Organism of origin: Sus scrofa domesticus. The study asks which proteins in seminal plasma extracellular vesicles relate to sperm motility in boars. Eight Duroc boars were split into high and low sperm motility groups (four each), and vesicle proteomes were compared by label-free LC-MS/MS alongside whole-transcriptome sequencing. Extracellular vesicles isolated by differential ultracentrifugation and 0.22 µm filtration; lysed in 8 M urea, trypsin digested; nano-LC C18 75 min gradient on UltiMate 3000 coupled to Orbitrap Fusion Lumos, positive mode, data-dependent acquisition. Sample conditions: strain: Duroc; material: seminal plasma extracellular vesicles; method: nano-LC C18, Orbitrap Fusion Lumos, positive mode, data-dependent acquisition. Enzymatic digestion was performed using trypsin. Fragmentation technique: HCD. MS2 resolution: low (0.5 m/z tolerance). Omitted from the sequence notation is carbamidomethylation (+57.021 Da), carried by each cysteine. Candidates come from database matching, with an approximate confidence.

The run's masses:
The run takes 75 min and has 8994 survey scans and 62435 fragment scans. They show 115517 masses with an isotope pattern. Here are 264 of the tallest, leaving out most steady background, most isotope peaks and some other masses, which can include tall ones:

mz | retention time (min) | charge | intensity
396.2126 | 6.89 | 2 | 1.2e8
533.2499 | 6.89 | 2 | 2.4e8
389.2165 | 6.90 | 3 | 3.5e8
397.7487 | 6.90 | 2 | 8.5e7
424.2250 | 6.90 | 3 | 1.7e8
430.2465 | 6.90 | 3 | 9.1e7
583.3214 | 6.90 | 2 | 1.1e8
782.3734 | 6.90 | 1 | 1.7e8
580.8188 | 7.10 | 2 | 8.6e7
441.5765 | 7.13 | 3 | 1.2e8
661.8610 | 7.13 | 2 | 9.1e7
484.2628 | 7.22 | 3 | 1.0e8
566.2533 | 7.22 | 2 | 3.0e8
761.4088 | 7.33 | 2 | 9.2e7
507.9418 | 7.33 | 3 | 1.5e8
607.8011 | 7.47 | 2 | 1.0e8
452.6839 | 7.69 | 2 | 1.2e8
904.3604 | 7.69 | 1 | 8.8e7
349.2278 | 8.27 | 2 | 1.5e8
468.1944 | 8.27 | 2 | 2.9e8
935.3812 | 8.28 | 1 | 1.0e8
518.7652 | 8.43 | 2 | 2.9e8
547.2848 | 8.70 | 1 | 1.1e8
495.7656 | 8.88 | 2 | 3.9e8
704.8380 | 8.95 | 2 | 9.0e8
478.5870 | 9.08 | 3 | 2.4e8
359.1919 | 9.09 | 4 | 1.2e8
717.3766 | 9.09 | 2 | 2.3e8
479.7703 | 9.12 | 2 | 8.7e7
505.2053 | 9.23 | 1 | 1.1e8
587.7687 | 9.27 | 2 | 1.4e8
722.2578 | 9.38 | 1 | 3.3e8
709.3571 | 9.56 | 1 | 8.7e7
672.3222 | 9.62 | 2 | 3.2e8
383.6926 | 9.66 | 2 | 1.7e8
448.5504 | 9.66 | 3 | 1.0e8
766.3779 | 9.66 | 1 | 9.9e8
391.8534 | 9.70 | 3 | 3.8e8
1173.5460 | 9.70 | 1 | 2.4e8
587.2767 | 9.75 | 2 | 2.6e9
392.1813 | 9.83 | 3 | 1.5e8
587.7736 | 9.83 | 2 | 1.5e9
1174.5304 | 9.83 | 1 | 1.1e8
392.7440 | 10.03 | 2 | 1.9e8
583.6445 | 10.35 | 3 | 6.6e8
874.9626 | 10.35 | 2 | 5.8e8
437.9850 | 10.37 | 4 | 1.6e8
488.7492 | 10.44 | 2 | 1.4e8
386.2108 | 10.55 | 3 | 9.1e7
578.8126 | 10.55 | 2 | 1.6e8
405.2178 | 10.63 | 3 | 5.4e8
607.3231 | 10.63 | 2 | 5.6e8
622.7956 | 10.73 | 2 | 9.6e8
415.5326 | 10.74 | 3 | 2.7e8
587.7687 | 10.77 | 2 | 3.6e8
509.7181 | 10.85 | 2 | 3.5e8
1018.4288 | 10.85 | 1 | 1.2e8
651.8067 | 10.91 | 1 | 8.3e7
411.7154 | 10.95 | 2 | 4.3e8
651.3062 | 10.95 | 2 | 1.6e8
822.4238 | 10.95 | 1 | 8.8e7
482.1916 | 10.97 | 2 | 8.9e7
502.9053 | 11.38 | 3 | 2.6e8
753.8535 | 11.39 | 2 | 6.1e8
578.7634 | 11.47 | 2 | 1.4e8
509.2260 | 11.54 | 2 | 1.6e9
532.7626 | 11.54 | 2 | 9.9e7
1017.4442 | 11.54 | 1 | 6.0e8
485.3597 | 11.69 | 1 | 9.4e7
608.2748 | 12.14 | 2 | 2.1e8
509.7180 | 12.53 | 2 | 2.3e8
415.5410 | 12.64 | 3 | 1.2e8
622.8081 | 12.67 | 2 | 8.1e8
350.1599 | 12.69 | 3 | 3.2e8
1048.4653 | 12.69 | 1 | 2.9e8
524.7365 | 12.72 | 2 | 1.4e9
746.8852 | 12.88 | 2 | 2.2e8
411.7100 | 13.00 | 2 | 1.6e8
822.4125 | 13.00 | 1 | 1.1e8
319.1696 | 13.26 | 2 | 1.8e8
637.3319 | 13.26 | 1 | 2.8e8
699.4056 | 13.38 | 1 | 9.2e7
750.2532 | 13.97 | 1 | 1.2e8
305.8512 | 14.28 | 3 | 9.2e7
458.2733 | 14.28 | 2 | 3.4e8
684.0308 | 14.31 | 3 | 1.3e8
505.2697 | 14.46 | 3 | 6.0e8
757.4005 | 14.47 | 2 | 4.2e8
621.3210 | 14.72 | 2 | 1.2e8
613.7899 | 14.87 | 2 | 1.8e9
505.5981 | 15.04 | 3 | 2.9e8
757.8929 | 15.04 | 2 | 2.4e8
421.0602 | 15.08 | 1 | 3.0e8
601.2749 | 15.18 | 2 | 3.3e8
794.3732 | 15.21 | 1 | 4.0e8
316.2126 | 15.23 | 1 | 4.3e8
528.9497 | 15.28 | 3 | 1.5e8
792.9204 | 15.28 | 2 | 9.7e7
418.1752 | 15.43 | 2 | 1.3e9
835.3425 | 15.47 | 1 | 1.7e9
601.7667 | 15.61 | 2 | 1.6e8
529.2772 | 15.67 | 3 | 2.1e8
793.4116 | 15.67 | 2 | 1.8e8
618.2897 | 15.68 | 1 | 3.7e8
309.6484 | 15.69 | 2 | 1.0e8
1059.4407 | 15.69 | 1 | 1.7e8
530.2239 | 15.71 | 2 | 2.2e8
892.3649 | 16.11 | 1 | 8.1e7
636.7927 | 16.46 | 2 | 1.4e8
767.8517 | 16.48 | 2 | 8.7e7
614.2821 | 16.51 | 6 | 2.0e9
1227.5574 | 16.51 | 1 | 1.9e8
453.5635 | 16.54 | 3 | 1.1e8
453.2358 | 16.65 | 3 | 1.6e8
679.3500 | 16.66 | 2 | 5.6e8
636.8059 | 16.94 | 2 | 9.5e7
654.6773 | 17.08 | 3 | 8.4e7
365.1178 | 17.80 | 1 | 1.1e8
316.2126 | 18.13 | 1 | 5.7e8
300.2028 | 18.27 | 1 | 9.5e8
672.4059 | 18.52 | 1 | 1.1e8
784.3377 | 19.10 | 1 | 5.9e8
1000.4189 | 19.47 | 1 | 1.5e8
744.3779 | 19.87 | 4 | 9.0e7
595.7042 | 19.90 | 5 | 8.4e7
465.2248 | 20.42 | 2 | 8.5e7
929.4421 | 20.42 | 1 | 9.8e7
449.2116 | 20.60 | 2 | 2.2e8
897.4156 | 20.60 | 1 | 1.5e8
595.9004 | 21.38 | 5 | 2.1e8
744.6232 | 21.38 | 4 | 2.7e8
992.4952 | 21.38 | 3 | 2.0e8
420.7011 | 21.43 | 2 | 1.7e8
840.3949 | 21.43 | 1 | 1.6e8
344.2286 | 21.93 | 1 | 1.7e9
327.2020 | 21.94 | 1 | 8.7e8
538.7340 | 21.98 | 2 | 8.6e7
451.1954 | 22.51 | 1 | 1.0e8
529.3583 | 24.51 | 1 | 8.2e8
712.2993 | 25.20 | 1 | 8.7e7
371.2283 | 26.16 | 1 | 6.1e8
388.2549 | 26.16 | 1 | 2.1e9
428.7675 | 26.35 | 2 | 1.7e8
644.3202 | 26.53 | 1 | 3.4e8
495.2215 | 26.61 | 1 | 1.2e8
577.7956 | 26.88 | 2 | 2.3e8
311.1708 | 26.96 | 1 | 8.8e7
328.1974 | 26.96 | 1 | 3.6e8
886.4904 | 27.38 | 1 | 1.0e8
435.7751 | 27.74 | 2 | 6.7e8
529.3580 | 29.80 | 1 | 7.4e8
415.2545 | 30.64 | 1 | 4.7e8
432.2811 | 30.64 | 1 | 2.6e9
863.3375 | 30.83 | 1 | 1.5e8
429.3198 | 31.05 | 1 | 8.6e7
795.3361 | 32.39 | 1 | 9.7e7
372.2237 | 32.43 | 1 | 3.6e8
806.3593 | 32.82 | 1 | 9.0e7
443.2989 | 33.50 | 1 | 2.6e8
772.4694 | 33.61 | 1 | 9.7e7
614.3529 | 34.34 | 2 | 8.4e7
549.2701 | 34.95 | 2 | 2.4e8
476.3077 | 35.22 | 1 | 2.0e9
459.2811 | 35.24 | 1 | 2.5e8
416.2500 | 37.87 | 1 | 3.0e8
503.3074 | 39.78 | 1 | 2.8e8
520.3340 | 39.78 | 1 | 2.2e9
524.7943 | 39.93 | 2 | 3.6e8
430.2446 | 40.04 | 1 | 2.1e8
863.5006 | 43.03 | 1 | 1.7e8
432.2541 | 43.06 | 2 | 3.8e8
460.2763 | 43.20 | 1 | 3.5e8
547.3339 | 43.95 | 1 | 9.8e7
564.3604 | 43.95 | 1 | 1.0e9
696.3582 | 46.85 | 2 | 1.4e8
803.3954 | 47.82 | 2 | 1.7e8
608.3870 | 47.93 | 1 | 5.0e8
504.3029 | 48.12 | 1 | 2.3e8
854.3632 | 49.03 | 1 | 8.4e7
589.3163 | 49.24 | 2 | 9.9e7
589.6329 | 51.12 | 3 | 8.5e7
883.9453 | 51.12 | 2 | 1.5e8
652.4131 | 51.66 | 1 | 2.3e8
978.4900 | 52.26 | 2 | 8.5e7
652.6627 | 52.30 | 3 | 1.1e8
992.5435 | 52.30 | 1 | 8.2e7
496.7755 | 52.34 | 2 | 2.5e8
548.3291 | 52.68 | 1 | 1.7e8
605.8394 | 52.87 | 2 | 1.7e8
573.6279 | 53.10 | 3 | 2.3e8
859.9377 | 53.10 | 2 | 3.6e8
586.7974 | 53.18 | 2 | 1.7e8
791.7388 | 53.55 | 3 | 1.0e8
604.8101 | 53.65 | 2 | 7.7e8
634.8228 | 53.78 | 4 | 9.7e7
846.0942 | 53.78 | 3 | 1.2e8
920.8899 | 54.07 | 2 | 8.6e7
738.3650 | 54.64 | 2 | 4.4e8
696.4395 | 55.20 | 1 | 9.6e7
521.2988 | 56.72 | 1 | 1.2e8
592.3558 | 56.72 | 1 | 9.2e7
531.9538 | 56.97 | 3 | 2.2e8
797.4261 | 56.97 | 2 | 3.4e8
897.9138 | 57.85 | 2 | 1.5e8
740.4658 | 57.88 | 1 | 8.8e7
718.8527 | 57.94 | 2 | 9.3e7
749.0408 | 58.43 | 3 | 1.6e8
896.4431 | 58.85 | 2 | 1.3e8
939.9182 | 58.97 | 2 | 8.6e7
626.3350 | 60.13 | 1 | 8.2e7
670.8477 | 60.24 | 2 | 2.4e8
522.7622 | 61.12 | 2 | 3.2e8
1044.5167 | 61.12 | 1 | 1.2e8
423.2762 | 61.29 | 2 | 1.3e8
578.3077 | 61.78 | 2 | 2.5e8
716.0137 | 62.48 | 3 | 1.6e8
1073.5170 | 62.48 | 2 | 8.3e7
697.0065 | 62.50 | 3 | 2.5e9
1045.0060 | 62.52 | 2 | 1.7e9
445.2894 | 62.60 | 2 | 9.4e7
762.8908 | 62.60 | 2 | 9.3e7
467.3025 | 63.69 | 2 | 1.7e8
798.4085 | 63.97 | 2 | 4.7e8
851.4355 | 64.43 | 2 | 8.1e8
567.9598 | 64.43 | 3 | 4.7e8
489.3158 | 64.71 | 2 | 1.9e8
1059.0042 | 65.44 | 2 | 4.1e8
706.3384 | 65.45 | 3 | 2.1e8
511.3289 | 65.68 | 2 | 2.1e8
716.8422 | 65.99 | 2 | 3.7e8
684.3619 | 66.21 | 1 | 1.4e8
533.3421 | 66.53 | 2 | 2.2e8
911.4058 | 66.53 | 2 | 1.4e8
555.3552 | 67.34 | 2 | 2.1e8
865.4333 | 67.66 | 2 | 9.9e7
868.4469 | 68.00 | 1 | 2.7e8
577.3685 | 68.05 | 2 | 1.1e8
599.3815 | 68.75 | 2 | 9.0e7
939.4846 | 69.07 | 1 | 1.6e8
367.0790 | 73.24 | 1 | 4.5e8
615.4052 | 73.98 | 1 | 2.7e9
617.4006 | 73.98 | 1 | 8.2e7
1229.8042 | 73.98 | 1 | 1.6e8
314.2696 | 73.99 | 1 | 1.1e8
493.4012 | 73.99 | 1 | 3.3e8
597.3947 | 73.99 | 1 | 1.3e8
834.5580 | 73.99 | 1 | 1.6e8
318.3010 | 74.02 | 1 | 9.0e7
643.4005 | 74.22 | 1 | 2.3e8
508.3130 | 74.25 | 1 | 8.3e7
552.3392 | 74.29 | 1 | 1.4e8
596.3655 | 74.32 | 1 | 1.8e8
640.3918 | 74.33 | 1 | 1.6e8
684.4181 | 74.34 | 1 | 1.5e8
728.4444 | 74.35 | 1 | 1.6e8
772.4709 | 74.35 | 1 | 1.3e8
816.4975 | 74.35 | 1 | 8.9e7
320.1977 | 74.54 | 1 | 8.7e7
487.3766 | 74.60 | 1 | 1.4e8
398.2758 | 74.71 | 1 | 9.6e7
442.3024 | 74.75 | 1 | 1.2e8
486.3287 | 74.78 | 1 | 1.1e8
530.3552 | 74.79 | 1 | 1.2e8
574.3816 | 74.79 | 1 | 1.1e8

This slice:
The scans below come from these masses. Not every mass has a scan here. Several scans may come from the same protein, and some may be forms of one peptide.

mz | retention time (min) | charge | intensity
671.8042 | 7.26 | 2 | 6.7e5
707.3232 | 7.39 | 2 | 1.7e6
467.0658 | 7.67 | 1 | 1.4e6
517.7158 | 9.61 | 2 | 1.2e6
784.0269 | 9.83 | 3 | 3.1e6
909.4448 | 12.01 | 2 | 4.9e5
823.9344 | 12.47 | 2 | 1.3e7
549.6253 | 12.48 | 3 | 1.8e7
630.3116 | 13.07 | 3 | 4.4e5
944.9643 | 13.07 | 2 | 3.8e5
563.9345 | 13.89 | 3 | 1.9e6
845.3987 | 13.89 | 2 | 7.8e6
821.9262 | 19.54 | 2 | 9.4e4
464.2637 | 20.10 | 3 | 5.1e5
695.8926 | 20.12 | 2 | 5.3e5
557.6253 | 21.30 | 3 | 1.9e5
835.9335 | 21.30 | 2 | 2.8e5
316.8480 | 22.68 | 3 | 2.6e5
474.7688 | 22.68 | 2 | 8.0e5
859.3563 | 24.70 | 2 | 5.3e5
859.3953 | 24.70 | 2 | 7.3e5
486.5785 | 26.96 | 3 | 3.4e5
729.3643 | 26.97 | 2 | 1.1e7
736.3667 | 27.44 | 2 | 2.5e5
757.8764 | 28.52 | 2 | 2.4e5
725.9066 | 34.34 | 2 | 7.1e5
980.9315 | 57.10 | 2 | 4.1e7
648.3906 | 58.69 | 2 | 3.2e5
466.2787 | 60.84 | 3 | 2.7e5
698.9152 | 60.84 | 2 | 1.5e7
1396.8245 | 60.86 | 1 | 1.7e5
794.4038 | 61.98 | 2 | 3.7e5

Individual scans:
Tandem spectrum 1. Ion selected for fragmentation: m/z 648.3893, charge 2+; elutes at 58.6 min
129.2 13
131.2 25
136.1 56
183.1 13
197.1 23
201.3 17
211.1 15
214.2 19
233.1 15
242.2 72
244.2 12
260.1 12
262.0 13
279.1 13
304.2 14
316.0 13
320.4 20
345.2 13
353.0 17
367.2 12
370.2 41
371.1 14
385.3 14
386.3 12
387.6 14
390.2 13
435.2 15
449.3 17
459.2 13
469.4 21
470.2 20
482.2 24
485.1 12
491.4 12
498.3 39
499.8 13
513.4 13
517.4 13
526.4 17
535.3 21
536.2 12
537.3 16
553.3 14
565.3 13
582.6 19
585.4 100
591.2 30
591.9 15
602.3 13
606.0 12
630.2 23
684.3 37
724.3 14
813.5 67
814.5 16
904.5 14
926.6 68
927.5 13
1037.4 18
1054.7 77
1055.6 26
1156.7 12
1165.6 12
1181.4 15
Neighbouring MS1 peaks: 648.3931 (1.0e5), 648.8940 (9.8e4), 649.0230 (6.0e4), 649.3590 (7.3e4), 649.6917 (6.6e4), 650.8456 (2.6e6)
Peak assignments: a2 = 214.2, b2 = 242.2, y2 = 262.0, b3 = 370.2, b3 isotope = 371.1, y5 = 585.4, y10++ = 591.9, y6 = 684.3, y7 = 813.5, y7 isotope = 814.5, b8-NH3 = 904.5, y8 = 926.6, y8 isotope = 927.5, y9 = 1054.7, y9 isotope = 1055.6
Rank 1: LQQLEVPLISR 99%
Source protein: Peptidase S1 domain-containing protein (PRSS8, A0A8D0TX74)

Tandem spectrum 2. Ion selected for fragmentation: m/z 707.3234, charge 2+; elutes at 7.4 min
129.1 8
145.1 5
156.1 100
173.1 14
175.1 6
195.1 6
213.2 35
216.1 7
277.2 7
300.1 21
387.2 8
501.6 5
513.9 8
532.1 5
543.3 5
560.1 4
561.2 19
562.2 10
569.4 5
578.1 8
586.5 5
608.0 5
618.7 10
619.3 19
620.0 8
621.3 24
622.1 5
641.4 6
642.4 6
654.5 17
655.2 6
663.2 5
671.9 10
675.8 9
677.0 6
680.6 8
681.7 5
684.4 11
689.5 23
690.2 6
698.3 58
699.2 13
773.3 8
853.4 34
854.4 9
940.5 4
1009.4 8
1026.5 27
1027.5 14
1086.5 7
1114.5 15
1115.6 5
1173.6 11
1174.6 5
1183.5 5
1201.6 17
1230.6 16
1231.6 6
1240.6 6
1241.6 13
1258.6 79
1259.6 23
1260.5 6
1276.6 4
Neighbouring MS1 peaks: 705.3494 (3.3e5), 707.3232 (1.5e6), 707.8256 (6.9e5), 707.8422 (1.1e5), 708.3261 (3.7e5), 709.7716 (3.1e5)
Peak assignments: a2 = 145.1, y1 = 156.1, b2 = 173.1, y2-H2O = 195.1, y2 = 213.2, y3 = 300.1, y4 = 387.2, y10++ = 513.9, y6 = 561.2, b6 = 641.4, y13++ = 671.9, precursor-H2O++ = 698.3, y8 = 773.3, b8 = 853.4, b8 isotope = 854.4, b9 = 940.5, y10-NH3 or b10-H2O = 1009.4, y10 = 1026.5, b10 = 1027.5, a11 = 1086.5, b11 = 1114.5, b11 isotope = 1115.6, b12-H2O = 1183.5, b12 = 1201.6, a13 = 1230.6, b13-H2O = 1240.6, y12 = 1241.6, b13 = 1258.6, b13 isotope = 1259.6
Rank 1: ATSQPRPDSSSSGH 99%
Source protein: Protein tweety homolog (A0A4X1TMB8)

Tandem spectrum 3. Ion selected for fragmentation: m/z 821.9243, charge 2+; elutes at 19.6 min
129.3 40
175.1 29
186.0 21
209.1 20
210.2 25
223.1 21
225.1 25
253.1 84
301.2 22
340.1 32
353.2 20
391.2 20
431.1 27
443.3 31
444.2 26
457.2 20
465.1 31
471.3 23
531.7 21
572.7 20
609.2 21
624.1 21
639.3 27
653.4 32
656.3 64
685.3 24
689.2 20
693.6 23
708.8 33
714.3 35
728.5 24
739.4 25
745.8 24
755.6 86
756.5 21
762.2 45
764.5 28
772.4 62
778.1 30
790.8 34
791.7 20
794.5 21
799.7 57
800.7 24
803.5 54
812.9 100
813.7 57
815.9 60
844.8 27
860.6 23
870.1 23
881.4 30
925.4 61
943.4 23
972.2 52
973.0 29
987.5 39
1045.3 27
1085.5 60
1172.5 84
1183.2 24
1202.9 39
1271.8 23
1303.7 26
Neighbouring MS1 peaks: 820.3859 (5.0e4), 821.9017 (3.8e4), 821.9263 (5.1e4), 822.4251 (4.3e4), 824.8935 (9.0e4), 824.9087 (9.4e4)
Peak assignments: y1 = 175.1, b2 = 186.0, b3 = 301.2, y4 = 431.1, a5 = 443.3, b5 = 471.3, y6-NH3 = 639.3, y6 = 656.3, y7 = 755.6, y7 isotope = 756.5, precursor-H2O++ = 812.9, y9 = 925.4, b10 = 987.5, y10 = 1085.5, y11 = 1172.5, y12 = 1271.8
Rank 1: KGDAVSCGIVPQAQGR 99%
Source protein: Peptidase S1 domain-containing protein (PRSS8, A0A8D0TX74)

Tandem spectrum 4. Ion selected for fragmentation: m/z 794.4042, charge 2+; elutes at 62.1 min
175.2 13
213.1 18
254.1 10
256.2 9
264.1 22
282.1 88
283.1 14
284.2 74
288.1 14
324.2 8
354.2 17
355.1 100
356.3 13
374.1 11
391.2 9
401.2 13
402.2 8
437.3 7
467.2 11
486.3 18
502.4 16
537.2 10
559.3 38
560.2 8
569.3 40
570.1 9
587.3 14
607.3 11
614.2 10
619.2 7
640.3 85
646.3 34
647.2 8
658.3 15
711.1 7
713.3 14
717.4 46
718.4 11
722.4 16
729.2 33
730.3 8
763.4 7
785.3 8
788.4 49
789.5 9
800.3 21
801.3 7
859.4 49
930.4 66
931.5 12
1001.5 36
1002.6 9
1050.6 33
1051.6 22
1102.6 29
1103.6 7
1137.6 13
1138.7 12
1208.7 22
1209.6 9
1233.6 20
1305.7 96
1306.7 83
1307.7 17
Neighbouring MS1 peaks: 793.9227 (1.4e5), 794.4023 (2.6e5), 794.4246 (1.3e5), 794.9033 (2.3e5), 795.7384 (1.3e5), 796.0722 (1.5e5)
Peak assignments: y1 = 175.2, b2 = 213.1, a3 = 256.2, b3 = 284.2, b4 = 355.1, b4 isotope = 356.3, y4 = 374.1, b5 = 486.3, y6 = 502.4, y7 = 559.3, y7 isotope = 560.2, b6-H2O = 569.3, b6 = 587.3, b7-H2O = 640.3, y8 = 646.3, y8 isotope = 647.2, b7 = 658.3, y9 = 717.4, y9 isotope = 718.4, b8 or y18-H2O++ = 729.2, precursor-H2O++ = 785.3, y10 = 788.4, y10 isotope = 789.5, b9 = 800.3, b9 isotope = 801.3, y11 = 859.4, y12 = 930.4, y12 isotope = 931.5, y13 = 1001.5, y13 isotope = 1002.6, y14 = 1102.6, y14 isotope = 1103.6, y15 = 1233.6
Rank 1: [+42.0106]-AVAAMTAAAAASGGAGAAR 99%
Source protein: ADP-ribosylhydrolase ARH3 (ADPRS, F1SV59)

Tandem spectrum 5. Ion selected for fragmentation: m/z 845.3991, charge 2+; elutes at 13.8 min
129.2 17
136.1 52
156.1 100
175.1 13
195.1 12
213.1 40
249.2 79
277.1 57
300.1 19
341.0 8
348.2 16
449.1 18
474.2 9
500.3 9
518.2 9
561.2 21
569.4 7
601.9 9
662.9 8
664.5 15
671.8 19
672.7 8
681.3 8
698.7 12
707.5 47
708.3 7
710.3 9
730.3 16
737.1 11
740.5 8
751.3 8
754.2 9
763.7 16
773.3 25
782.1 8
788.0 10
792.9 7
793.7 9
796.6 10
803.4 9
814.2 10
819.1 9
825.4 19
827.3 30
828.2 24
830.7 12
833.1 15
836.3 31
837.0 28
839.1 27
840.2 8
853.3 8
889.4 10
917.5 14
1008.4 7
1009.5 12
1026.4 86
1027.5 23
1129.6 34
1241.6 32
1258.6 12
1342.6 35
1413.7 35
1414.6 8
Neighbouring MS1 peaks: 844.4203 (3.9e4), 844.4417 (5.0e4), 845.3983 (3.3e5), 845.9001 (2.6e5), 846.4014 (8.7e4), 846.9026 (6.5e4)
Relative to scan 2, this peptide measures about 276.15 Da heavier. Shared peaks include scan 2's y1, y2, y3, y6, y8, y10, y12 and y13++. Moved by the same mass: scan 2's b2 to 449.1 (b4 here), b6 to 917.5 (b8 here), b8 to 1129.6 (b10 here).
Peak assignments: y1 = 156.1, y2-H2O = 195.1, y2 = 213.1, a2 = 249.2, b2 = 277.1, y3 = 300.1, b3 = 348.2, b4 = 449.1, y5 = 474.2, b5-H2O = 518.2, y6 = 561.2, y13-H2O++ = 662.9, b6 = 664.5, y13++ = 671.8, y14++ = 707.5, y8 = 773.3, precursor-H2O++ = 836.3, b8 = 917.5, y10-H2O = 1008.4, y10-NH3 = 1009.5, y10 = 1026.4, y10 isotope = 1027.5, b10 = 1129.6, y12 = 1241.6, y13 = 1342.6, y14 = 1413.7, y14 isotope = 1414.6
Rank 1: YLATSQPRPDSSSSGH 99%
Source protein: Protein tweety homolog (A0A4X1TMB8)

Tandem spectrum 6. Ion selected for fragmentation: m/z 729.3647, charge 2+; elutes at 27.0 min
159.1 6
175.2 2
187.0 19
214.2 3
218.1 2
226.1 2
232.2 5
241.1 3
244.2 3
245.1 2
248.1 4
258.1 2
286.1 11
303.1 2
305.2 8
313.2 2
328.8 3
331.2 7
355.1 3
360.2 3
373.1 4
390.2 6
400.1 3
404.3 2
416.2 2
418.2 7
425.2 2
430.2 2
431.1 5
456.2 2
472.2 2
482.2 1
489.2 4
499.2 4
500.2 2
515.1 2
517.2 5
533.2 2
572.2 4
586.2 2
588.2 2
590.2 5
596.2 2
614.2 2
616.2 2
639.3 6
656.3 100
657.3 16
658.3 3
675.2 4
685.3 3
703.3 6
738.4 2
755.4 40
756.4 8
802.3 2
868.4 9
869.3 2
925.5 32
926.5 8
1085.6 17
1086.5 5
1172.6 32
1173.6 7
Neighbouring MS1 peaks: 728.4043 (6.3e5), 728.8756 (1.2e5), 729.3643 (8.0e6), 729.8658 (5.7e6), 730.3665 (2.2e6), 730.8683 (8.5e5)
Relative to scan 3, the neutral mass is about 185.12 Da lighter. Recurring here: that scan's y1, y4, y6, y7, y9, y10 and y11. Shifted by that mass: that scan's b5 to 286.1 (b3 here), b10 to 802.3 (b8 here).
Peak assignments: a2 = 159.1, y1 = 175.2, b2 = 187.0, y2-H2O = 214.2, y2 = 232.2, a3 = 258.1, b3 = 286.1, b4-H2O = 355.1, y3 = 360.2, b4 = 373.1, y4 = 431.1, b5-H2O = 515.1, b5 = 533.2, b6-H2O = 572.2, b6 = 590.2, y6-NH3 = 639.3, y6 = 656.3, y6 isotope = 657.3, b7-H2O = 685.3, b7 = 703.3, y7-NH3 = 738.4, y7 = 755.4, y7 isotope = 756.4, b8 = 802.3, y8 = 868.4, y8 isotope = 869.3, y9 = 925.5, y9 isotope = 926.5, y10 = 1085.6, y10 isotope = 1086.5, y11 = 1172.6, y11 isotope = 1173.6
Rank 1: DAVSCGIVPQAQGR 99%
Source protein: Peptidase S1 domain-containing protein (PRSS8, A0A8D0TX74)

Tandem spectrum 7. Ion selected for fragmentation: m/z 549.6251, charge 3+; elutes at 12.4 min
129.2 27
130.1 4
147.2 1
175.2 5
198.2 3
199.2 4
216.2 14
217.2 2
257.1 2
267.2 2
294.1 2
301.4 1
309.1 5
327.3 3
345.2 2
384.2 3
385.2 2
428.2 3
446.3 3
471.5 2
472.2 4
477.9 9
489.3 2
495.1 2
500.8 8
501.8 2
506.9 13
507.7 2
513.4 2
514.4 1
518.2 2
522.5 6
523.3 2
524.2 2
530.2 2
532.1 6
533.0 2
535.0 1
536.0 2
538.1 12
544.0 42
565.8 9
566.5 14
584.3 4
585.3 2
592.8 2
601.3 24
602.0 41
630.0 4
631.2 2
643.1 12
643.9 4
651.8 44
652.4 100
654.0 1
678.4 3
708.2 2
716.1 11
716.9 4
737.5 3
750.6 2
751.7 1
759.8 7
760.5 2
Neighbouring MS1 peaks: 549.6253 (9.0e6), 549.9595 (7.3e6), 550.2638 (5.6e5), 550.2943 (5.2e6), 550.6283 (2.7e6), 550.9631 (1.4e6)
Peak assignments: y1 = 175.2, b2-H2O = 199.2, y3-H2O = 384.2, b4-H2O = 428.2, b4 = 446.3, y13+++ = 477.9, y14+++ = 506.9, y9++ = 522.5, precursor-H2O+++ = 544.0, y10++ = 565.8, y5 = 601.3, y12-H2O++ = 643.1, y12++ = 651.8, y13++ = 716.1
Rank 1: [+42.0106]-SSKTASTNNIAQARR 98%
Source protein: Guanine nucleotide-binding protein subunit gamma (GNG12, B9TRW9)

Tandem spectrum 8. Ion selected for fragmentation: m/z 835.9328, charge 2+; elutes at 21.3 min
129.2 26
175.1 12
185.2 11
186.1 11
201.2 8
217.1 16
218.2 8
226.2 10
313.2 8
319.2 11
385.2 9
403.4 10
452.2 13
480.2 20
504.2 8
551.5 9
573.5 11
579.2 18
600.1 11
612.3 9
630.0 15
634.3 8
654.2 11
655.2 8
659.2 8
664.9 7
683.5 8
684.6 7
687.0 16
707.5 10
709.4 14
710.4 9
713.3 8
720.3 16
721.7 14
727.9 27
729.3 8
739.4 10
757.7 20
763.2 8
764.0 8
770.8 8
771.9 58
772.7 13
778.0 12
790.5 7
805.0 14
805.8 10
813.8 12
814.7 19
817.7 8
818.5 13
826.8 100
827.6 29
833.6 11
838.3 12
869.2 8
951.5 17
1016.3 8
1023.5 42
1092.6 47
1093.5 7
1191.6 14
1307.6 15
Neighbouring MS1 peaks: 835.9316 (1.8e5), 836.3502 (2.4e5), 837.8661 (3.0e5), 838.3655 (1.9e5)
Peak assignments: y4-H2O = 385.2, y4 = 403.4, a4 = 452.2, b4 = 480.2, y5 = 504.2, b5 = 579.2, y12++ = 664.9, y7 = 720.3, b6 = 739.4, precursor-H2O++ = 826.8, y8 = 833.6, b7 = 838.3, b8 = 951.5, y10 = 1092.6, y10 isotope = 1093.5, y11 = 1191.6, b12-H2O = 1307.6
Rank 1: DLNHVCVISETGKAK 99%
Source protein: Hypoxanthine-guanine phosphoribosyltransferase (HPRT1, Q45FY6)

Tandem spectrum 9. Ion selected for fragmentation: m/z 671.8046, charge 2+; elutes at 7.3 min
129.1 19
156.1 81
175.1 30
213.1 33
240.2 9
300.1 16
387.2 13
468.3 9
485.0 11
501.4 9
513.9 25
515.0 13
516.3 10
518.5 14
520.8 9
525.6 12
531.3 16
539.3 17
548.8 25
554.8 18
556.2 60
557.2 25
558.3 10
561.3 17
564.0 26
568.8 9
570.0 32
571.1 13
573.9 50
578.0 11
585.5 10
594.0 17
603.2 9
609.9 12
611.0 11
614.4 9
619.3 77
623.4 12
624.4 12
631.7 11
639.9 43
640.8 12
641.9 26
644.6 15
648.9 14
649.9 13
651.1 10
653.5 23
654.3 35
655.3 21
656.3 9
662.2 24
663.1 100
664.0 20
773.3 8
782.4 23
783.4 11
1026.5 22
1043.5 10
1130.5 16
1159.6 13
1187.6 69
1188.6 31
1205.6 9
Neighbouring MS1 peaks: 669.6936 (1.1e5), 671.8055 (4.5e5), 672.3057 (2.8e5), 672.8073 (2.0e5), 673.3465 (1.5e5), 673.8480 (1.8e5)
Compared with scan 2, the neutral mass is about 71.04 Da lighter. The peaks in common include that scan's y1, y2, y4, y6, y8 and y10. Moved by the same mass: that scan's b8 to 782.4 (b7 here), b11 to 1043.5 (b10 here), b12 to 1130.5 (b11 here), b13 to 1187.6 (b12 here).
Peak assignments: y1 = 156.1, y2 = 213.1, y3 or b3-NH3 = 300.1, y4 = 387.2, y6 = 561.3, y11++ = 578.0, precursor-H2O++ = 663.1, y8 = 773.3, b7 = 782.4, b7 isotope = 783.4, y10 = 1026.5, b10 = 1043.5, b11 = 1130.5, a12 = 1159.6, b12 = 1187.6, b12 isotope = 1188.6
Rank 1: TSQPRPDSSSSGH 99%
Source protein: Protein tweety homolog (A0A4X1TMB8)

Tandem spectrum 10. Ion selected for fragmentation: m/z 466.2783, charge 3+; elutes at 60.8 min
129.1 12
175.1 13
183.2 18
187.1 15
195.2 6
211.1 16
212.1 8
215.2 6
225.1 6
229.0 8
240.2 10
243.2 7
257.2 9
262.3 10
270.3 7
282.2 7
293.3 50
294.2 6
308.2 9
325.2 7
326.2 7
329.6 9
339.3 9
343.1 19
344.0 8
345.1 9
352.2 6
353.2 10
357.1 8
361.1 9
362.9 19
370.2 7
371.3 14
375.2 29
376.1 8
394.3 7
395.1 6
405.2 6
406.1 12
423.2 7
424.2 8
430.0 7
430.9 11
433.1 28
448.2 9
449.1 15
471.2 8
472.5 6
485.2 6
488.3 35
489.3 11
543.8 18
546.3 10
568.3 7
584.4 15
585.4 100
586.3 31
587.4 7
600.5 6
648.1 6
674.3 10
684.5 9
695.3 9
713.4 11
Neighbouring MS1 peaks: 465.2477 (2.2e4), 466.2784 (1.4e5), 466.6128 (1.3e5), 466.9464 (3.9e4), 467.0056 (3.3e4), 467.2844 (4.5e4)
Compared with scan 1, this peptide measures about 101.05 Da heavier. Shared peaks include scan 1's y2, y5 and y6. Moved by the same mass: that scan's b3 to 471.2 (b4 here).
Peak assignments: y1 = 175.1, a2 = 187.1, b2 = 215.2, y2 = 262.3, y5++ = 293.3, b3-H2O = 325.2, b3-NH3 = 326.2, b3 or y6++ = 343.1, b6++ or y3-H2O = 357.1, y3 = 375.2, y3 isotope = 376.1, b4 = 471.2, y4 = 488.3, y4 isotope = 489.3, b5 = 584.4, y5 = 585.4, y5 isotope = 586.3, y6 = 684.5, b6 = 713.4
Rank 1: TLQQLEVPLISR 99%
Source protein: Peptidase S1 domain-containing protein (PRSS8, A0A8D0TX74)

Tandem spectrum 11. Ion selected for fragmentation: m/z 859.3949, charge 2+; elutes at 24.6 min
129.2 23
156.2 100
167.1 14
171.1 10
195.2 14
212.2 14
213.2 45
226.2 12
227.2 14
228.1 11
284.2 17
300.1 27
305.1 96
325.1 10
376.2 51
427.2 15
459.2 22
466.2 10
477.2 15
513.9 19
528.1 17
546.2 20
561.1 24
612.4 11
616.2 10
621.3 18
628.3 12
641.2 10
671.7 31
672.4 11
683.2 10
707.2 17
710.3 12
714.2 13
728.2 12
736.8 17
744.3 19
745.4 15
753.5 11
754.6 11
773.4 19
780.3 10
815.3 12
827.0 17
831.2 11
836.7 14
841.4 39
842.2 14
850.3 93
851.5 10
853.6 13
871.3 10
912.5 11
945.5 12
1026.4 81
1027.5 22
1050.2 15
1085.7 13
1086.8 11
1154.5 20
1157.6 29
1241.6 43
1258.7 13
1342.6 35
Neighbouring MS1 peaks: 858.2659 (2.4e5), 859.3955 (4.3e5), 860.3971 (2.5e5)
Against scan 5, this peptide measures about 27.99 Da heavier. Recurring here: scan 5's y3, y6, y8, y10, y12, y13, y13++ and y14++. Shifted by that mass: scan 5's b2 to 305.1, b3 to 376.2, b4 to 477.2, b8 to 945.5, b10 to 1157.6.
Peak assignments: y1 = 156.2, y2-H2O = 195.2, y2 = 213.2, y3 = 300.1, b2 = 305.1, b3 = 376.2, b4-H2O = 459.2, b4 = 477.2, y10++ = 513.9, b5-H2O = 546.2, y6 = 561.1, y12++ = 621.3, y13++ = 671.7, y14++ = 707.2, b14++ = 753.5, y8 = 773.4, precursor-H2O++ = 850.3, b8 = 945.5, y10 = 1026.4, y10 isotope = 1027.5, y11 = 1154.5, b10 = 1157.6, y12 = 1241.6, y13 = 1342.6
Rank 1: [+27.9949]-YLATSQPRPDSSSSGH 85%
Source protein: Protein tweety homolog (A0A4X1TMB8)

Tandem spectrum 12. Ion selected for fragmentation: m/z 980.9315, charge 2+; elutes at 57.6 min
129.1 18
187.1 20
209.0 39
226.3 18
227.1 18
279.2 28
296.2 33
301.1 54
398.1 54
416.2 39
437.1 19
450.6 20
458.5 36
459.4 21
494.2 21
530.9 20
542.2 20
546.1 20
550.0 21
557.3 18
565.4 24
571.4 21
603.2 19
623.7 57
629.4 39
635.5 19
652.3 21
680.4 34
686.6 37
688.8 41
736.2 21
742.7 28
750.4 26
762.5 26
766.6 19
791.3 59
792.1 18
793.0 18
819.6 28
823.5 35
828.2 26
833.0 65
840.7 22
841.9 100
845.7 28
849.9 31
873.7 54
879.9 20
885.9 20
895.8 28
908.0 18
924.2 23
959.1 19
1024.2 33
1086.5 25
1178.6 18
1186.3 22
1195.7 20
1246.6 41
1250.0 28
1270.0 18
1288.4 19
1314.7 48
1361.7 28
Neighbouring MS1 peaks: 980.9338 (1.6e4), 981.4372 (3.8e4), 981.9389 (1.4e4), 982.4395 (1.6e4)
Peak assignments: none
Rank 1: none found

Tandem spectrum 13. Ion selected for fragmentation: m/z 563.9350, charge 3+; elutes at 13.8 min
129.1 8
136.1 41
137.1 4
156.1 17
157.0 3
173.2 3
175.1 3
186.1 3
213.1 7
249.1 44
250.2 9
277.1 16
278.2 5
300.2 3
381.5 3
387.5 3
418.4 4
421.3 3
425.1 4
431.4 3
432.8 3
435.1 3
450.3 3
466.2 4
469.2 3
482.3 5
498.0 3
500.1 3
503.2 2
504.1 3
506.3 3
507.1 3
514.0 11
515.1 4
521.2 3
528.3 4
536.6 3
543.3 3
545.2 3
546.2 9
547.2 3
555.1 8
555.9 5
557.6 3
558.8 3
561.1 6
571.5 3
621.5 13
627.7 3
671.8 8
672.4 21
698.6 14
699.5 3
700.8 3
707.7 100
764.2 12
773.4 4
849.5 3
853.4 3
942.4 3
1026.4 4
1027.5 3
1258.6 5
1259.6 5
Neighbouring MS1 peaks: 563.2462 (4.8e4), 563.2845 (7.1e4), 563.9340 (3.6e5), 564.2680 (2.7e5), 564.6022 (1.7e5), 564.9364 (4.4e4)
Same neutral mass as scan 5, at another charge and at about the same time. Recurring here: that scan's y1, y2, y3, y6, y8, y10, y13++ and y14++.
Peak assignments: Y immonium = 136.1, y1 = 156.1, y2 = 213.1, a2 = 249.1, b2 = 277.1, y3 = 300.2, y10++ = 514.0, y6-H2O = 543.3, y6 = 561.1, y12++ = 621.5, y13++ = 671.8, y14-H2O++ or y14-NH3++ = 698.6, y14++ = 707.7, y15++ = 764.2, y8 = 773.4, y10 = 1026.4, y10 isotope = 1027.5
Rank 1: YLATSQPRPDSSSSGH 99%
Source protein: Protein tweety homolog (A0A4X1TMB8)

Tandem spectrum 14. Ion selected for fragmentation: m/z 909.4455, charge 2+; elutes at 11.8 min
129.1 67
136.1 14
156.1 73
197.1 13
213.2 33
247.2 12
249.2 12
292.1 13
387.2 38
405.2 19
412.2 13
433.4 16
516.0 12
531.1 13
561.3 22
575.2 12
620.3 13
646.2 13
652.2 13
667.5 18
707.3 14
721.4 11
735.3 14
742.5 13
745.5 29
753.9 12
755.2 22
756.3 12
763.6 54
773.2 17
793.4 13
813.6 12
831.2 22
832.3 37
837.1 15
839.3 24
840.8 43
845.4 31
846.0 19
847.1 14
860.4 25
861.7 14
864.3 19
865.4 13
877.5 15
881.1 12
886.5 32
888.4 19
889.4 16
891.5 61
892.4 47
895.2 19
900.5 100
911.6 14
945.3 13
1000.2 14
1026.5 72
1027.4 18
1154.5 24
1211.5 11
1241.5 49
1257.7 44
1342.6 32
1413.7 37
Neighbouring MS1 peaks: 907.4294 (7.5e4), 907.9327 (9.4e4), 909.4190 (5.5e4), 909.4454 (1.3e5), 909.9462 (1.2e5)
Compared with scan 5, the neutral mass is about 128.09 Da heavier. Recurring here: scan 5's y1, y2, y6, y10, y12, y13 and y14. Shifted by that mass: scan 5's b2 to 405.2 (b3 here), b10 to 1257.7 (b11 here).
Peak assignments: Y immonium = 136.1, y1 = 156.1, y2 = 213.2, b2 = 292.1, y4 = 387.2, b3 = 405.2, y6 = 561.3, y16++ = 845.4, precursor-H2O++ = 900.5, y10 = 1026.5, y10 isotope = 1027.4, y11 = 1154.5, y12 = 1241.5, b11 = 1257.7, y13 = 1342.6, y14 = 1413.7
Rank 1: KYLATSQPRPDSSSSGH 99%
Source protein: Protein tweety homolog (A0A4X1TMB8)

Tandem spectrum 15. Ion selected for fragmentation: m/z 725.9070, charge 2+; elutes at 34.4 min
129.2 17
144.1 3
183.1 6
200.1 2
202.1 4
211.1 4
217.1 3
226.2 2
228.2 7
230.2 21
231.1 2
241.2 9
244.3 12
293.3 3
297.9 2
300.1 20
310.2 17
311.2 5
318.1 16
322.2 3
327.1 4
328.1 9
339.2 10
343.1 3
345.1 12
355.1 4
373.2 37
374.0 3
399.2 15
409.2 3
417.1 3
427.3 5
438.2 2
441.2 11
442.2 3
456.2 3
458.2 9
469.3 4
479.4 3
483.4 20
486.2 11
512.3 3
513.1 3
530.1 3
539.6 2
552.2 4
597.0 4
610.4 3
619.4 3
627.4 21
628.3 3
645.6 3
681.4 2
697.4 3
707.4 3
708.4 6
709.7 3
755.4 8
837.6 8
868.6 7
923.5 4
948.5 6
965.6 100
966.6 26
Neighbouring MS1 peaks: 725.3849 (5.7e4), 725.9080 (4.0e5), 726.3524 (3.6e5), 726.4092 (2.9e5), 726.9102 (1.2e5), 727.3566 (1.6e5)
Peak assignments: y1-H2O = 129.2, b1 = 144.1, b2-H2O = 241.2, a3 = 345.1, b3-H2O = 355.1, b3 = 373.2, b3 isotope = 374.0, a4 = 458.2, b4-NH3 = 469.3, y8++ = 483.4, b4 = 486.2, y4-H2O = 512.3, y5-NH3 = 610.4, y5 = 627.4, y5 isotope = 628.3, y6 = 755.4, y7 = 868.6, y8-NH3 = 948.5, y8 = 965.6, y8 isotope = 966.6
Rank 1: [+42.0106]-TDNIPLQPVRQK 99%
Source protein: Phospholipid-transporting ATPase (ATP9A, A5GFS1)

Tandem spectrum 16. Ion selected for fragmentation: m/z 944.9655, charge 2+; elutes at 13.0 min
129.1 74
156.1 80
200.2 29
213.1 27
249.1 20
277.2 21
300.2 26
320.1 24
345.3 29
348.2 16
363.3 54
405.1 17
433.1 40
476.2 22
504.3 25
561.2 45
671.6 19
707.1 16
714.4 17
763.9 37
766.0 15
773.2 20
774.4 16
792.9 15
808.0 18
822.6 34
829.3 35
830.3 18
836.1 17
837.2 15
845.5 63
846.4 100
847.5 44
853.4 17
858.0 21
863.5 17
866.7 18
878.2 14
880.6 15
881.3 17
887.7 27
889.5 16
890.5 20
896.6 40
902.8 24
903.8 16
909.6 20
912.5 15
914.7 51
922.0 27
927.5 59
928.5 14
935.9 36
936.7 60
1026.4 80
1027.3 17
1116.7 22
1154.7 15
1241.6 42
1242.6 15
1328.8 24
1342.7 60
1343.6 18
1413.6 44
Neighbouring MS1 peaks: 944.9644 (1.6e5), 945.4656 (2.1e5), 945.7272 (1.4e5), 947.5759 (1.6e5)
Relative to scan 14, this peptide measures about 71.04 Da heavier. Recurring here: scan 14's y1, y2, y6, y10, y11, y12, y13 and y14. Shifted by that mass: that scan's b2 to 363.3 (b3 here), b3 to 476.2 (b4 here), b11 to 1328.8 (b12 here).
Peak assignments: y1 = 156.1, b2 = 200.2, y2 = 213.1, y3 = 300.2, b3-H2O = 345.3, b3 = 363.3, b4 = 476.2, y6 = 561.2, y15++ = 763.9, y8 = 773.2, b8-H2O or y16++ = 845.5, b8-NH3 = 846.4, b8-NH3 isotope = 847.5, b8 = 863.5, y17++ = 909.6, precursor-H2O++ = 935.9, y10 = 1026.4, y10 isotope = 1027.3, b10 = 1116.7, y11 = 1154.7, y12 = 1241.6, y12 isotope = 1242.6, b12 = 1328.8, y13 = 1342.7, y13 isotope = 1343.6, y14 = 1413.6
Rank 1: AKYLATSQPRPDSSSSGH 99%
Source protein: Protein tweety homolog (A0A4X1TMB8)

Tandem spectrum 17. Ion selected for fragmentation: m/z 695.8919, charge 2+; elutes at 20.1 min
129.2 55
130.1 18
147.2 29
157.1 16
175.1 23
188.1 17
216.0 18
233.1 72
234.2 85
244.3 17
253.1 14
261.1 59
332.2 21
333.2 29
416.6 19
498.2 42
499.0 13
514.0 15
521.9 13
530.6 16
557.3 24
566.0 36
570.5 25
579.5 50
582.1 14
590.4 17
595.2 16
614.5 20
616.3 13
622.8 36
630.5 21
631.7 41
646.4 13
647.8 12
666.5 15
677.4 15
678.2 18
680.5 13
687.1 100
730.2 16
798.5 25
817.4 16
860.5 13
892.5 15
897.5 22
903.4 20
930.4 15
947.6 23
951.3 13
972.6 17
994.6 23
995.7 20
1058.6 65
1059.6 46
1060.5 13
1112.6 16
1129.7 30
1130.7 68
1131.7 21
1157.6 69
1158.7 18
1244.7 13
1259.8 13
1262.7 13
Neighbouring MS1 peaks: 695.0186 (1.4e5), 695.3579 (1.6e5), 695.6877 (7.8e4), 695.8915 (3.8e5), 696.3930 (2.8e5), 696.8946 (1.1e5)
Peak assignments: y1-H2O = 129.2, y1 = 147.2, a2 = 233.1, y2 = 234.2, b2 = 261.1, b3 = 332.2, y3 = 333.2, y9++ = 530.6, y10++ = 566.0, b10++ = 579.5, b11++ = 622.8, y11++ = 630.5, precursor-H2O++ = 687.1, b7 = 817.4, b8 = 930.4, y8 = 972.6, b9 = 1058.6, y9 = 1059.6, y9 isotope = 1060.5, y10-H2O = 1112.6, y10 = 1130.7, y10 isotope = 1131.7, b10 = 1157.6, b10 isotope = 1158.7, b11 = 1244.7, y11 = 1259.8
Rank 1: MEASIERIKVSK 99%
Source protein: Guanine nucleotide-binding protein subunit gamma (GNG12, B9TRW9)

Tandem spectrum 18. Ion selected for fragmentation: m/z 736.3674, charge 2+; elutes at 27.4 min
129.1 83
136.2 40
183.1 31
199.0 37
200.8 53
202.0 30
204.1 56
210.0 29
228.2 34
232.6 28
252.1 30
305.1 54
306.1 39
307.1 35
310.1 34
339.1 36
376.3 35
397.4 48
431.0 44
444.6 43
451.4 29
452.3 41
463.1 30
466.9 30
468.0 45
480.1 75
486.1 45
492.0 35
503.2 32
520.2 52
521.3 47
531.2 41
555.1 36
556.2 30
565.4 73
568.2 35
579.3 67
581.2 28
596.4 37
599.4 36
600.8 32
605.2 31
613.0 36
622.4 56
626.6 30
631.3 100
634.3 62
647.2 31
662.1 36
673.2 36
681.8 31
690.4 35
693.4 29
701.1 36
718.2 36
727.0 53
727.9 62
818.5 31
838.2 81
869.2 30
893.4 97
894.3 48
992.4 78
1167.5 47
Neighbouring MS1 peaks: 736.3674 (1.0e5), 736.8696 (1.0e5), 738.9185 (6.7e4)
Compared with scan 8, the neutral mass is about 199.13 Da lighter. Shared peaks include scan 8's b4 and b5. Shifted by that mass: that scan's y4 to 204.1 (y2 here), y5 to 305.1 (y3 here), y8 to 634.3 (y6 here), y10 to 893.4 (y8 here), y11 to 992.4 (y9 here).
Peak assignments: y2 = 204.1, y3 = 305.1, b4-NH3 = 463.1, b4 = 480.1, y10++ = 565.4, b5 = 579.3, y11++ = 622.4, y6 = 634.3, y8 = 893.4, y8 isotope = 894.3, y9 = 992.4, b10 = 1167.5
Rank 1: DLNHVCVISETGK 99%
Source protein: Hypoxanthine-guanine phosphoribosyltransferase (HPRT1, Q45FY6)

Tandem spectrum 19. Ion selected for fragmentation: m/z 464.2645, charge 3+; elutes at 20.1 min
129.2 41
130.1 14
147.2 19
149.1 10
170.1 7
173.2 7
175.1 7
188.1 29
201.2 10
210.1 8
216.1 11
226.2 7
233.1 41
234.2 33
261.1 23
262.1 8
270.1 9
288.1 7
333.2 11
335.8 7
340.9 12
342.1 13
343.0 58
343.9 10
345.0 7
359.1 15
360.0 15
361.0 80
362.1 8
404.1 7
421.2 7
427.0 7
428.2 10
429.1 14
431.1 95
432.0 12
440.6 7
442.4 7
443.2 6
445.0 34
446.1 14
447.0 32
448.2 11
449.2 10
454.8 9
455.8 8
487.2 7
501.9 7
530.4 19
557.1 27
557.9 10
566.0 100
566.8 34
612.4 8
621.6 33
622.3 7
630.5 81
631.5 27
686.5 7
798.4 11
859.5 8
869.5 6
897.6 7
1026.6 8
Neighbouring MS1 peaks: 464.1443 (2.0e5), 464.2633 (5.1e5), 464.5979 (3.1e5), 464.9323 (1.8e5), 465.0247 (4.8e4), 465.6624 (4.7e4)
The same neutral mass as scan 17, at another charge and at about the same time. Shared peaks include that scan's b2, y1, y3, y10++ and y11++.
Peak assignments: y1-H2O = 129.2, y1 = 147.2, y2-H2O = 216.1, a2 = 233.1, b2 = 261.1, y3 = 333.2, y8++ = 487.2, y10-H2O++ = 557.1, y10++ = 566.0, y11-H2O++ = 621.6, y11++ = 630.5, y7 = 859.5
Rank 1: MEASIERIKVSK 99%
Source protein: Guanine nucleotide-binding protein subunit gamma (GNG12, B9TRW9)

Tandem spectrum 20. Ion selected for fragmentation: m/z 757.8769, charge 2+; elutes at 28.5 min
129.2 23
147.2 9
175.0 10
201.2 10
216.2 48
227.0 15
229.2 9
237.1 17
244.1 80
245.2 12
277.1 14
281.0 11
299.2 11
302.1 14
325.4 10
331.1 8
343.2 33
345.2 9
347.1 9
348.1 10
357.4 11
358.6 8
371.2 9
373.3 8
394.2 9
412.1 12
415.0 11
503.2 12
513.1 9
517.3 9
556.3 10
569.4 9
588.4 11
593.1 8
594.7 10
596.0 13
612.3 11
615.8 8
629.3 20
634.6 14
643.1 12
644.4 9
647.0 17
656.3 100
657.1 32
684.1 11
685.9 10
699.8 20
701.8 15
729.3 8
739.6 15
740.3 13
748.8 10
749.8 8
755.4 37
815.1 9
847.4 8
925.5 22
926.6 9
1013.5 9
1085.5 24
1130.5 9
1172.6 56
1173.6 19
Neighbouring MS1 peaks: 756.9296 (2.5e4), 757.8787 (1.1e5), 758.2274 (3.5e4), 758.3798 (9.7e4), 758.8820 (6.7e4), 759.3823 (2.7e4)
Against scan 6, this peptide measures about 57.02 Da heavier. Recurring here: scan 6's y1, y6, y7, y9, y10 and y11. Shifted by that mass: scan 6's b2 to 244.1 (b3 here), b3 to 343.2 (b4 here).
Peak assignments: y1 = 175.0, a3 = 216.2, b3 = 244.1, b4 = 343.2, b5-H2O = 412.1, b7-H2O = 629.3, y6 = 656.3, precursor-H2O++ = 748.8, y7 = 755.4, y9 = 925.5, y9 isotope = 926.6, y10 = 1085.5, y11 = 1172.6, y11 isotope = 1173.6
Rank 1: GDAVSCGIVPQAQGR 99%
Source protein: Peptidase S1 domain-containing protein (PRSS8, A0A8D0TX74)

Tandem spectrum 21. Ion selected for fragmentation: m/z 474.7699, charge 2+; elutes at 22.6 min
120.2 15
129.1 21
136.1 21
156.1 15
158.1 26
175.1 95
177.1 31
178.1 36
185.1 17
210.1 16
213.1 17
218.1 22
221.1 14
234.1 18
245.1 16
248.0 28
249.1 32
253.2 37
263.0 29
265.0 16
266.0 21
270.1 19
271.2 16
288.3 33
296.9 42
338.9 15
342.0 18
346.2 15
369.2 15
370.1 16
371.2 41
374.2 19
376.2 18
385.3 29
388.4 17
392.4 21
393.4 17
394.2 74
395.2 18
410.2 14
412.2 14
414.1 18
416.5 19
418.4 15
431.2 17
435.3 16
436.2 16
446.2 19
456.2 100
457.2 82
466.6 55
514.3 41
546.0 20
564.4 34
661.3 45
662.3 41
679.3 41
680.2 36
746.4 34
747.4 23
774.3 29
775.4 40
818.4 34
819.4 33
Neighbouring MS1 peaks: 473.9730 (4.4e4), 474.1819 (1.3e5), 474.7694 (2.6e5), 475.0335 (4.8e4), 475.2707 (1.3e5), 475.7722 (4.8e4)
Peak assignments: F immonium = 120.2, y1-NH3 = 158.1, y1 = 175.1, b2-NH3 = 253.2, b2 = 270.1, y2 = 288.3, b3 = 385.3, y3 = 435.3, b4 = 514.3, y4 = 564.4, b5 = 661.3, y5 = 679.3, b6 = 774.3
Rank 1: IRDEFLR 99%
Source protein: Guanine nucleotide-binding protein G(s) subunit alpha (GNAS, P29797)

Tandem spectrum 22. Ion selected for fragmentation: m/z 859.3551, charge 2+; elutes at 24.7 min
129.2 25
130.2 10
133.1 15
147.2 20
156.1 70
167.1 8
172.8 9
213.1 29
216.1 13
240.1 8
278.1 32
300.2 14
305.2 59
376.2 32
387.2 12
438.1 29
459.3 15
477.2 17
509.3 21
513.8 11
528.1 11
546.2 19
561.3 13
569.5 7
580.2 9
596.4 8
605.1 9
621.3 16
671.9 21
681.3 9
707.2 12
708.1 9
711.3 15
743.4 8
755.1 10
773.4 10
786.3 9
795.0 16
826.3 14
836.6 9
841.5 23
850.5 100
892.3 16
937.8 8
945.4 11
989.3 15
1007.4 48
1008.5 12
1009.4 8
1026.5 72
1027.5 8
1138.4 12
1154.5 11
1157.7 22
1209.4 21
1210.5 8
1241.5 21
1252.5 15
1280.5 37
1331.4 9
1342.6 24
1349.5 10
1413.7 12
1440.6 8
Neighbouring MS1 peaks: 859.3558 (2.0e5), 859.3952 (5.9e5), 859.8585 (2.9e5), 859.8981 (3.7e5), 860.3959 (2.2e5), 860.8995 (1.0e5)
Peak assignments: y1-H2O = 129.2, y1 = 147.2, b2-H2O = 240.1, y2 = 278.1, y3 = 438.1, y4 = 509.3, y5 = 580.2, b5-H2O = 596.4, y6 = 711.3, y13++ = 795.0, y7 = 826.3, precursor-H2O++ = 850.5, b7 = 892.3, b8-H2O = 989.3, b8 = 1007.4, b8 isotope = 1008.5, b9 = 1138.4, b10 = 1209.4, b10 isotope = 1210.5, a11 = 1252.5, b11 = 1280.5, b12 = 1440.6
Rank 1: EQAERYDDMAACMK 98%
Source protein: Tyrosine 3-monooxygenase/tryptophan 5-monooxygenase activation protein zeta (YWHAZ, A0A8D0K004)

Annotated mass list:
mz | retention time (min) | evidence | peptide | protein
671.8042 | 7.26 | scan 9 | TSQPRPDSSSSGH | Protein tweety homolog (A0A4X1TMB8)
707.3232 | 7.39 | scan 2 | ATSQPRPDSSSSGH | Protein tweety homolog (A0A4X1TMB8)
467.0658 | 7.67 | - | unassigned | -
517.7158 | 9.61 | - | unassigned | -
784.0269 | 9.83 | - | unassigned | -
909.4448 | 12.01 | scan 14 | KYLATSQPRPDSSSSGH | Protein tweety homolog (A0A4X1TMB8)
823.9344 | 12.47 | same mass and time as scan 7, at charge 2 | [+42.0106]-SSKTASTNNIAQARR | GNG12
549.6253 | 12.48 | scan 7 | [+42.0106]-SSKTASTNNIAQARR | GNG12
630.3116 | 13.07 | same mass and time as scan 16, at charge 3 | AKYLATSQPRPDSSSSGH | Protein tweety homolog (A0A4X1TMB8)
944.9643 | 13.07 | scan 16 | AKYLATSQPRPDSSSSGH | Protein tweety homolog (A0A4X1TMB8)
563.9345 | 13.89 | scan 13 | YLATSQPRPDSSSSGH | Protein tweety homolog (A0A4X1TMB8)
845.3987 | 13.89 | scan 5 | YLATSQPRPDSSSSGH | Protein tweety homolog (A0A4X1TMB8)
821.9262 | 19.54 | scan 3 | KGDAVSCGIVPQAQGR | PRSS8
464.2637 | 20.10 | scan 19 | MEASIERIKVSK | GNG12
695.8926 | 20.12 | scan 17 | MEASIERIKVSK | GNG12
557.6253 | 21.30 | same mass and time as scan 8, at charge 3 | DLNHVCVISETGKAK | HPRT1
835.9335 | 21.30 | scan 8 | DLNHVCVISETGKAK | HPRT1
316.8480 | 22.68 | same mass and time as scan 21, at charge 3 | IRDEFLR | GNAS
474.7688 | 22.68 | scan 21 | IRDEFLR | GNAS
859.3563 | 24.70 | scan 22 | EQAERYDDMAACMK | YWHAZ
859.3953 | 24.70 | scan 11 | [+27.9949]-YLATSQPRPDSSSSGH | Protein tweety homolog (A0A4X1TMB8)
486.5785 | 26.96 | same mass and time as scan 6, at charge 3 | DAVSCGIVPQAQGR | PRSS8
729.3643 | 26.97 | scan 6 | DAVSCGIVPQAQGR | PRSS8
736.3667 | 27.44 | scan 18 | DLNHVCVISETGK | HPRT1
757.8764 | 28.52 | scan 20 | GDAVSCGIVPQAQGR | PRSS8
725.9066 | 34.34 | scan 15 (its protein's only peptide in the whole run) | [+42.0106]-TDNIPLQPVRQK | ATP9A (rests on one peptide)
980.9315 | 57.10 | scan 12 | unassigned | -
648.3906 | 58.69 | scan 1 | LQQLEVPLISR | PRSS8
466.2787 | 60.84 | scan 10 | TLQQLEVPLISR | PRSS8
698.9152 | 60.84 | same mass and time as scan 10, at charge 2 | TLQQLEVPLISR | PRSS8
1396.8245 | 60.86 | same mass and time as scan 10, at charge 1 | TLQQLEVPLISR | PRSS8
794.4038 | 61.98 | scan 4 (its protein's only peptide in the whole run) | [+42.0106]-AVAAMTAAAAASGGAGAAR | ADPRS (rests on one peptide)

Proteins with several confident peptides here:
- Scans 1, 3, 6, 10 and 20: 5 peptides of Peptidase S1 domain-containing protein (PRSS8, A0A8D0TX74). These scans cover residues 31-46 and 189-200 of its 344 residues.
- Scans 2, 5, 9, 11, 13, 14 and 16: 5 peptides of Protein tweety homolog (A0A4X1TMB8). These scans cover residues 547-564 of its 564 residues.
- Scans 7, 17 and 19: 2 peptides of Guanine nucleotide-binding protein subunit gamma (GNG12, B9TRW9). These scans cover residues 2-16 and 23-34 of its 72 residues.
- Scans 8 and 18: 2 peptides of Hypoxanthine-guanine phosphoribosyltransferase (HPRT1, Q45FY6). These scans cover residues 201-215 of its 218 residues.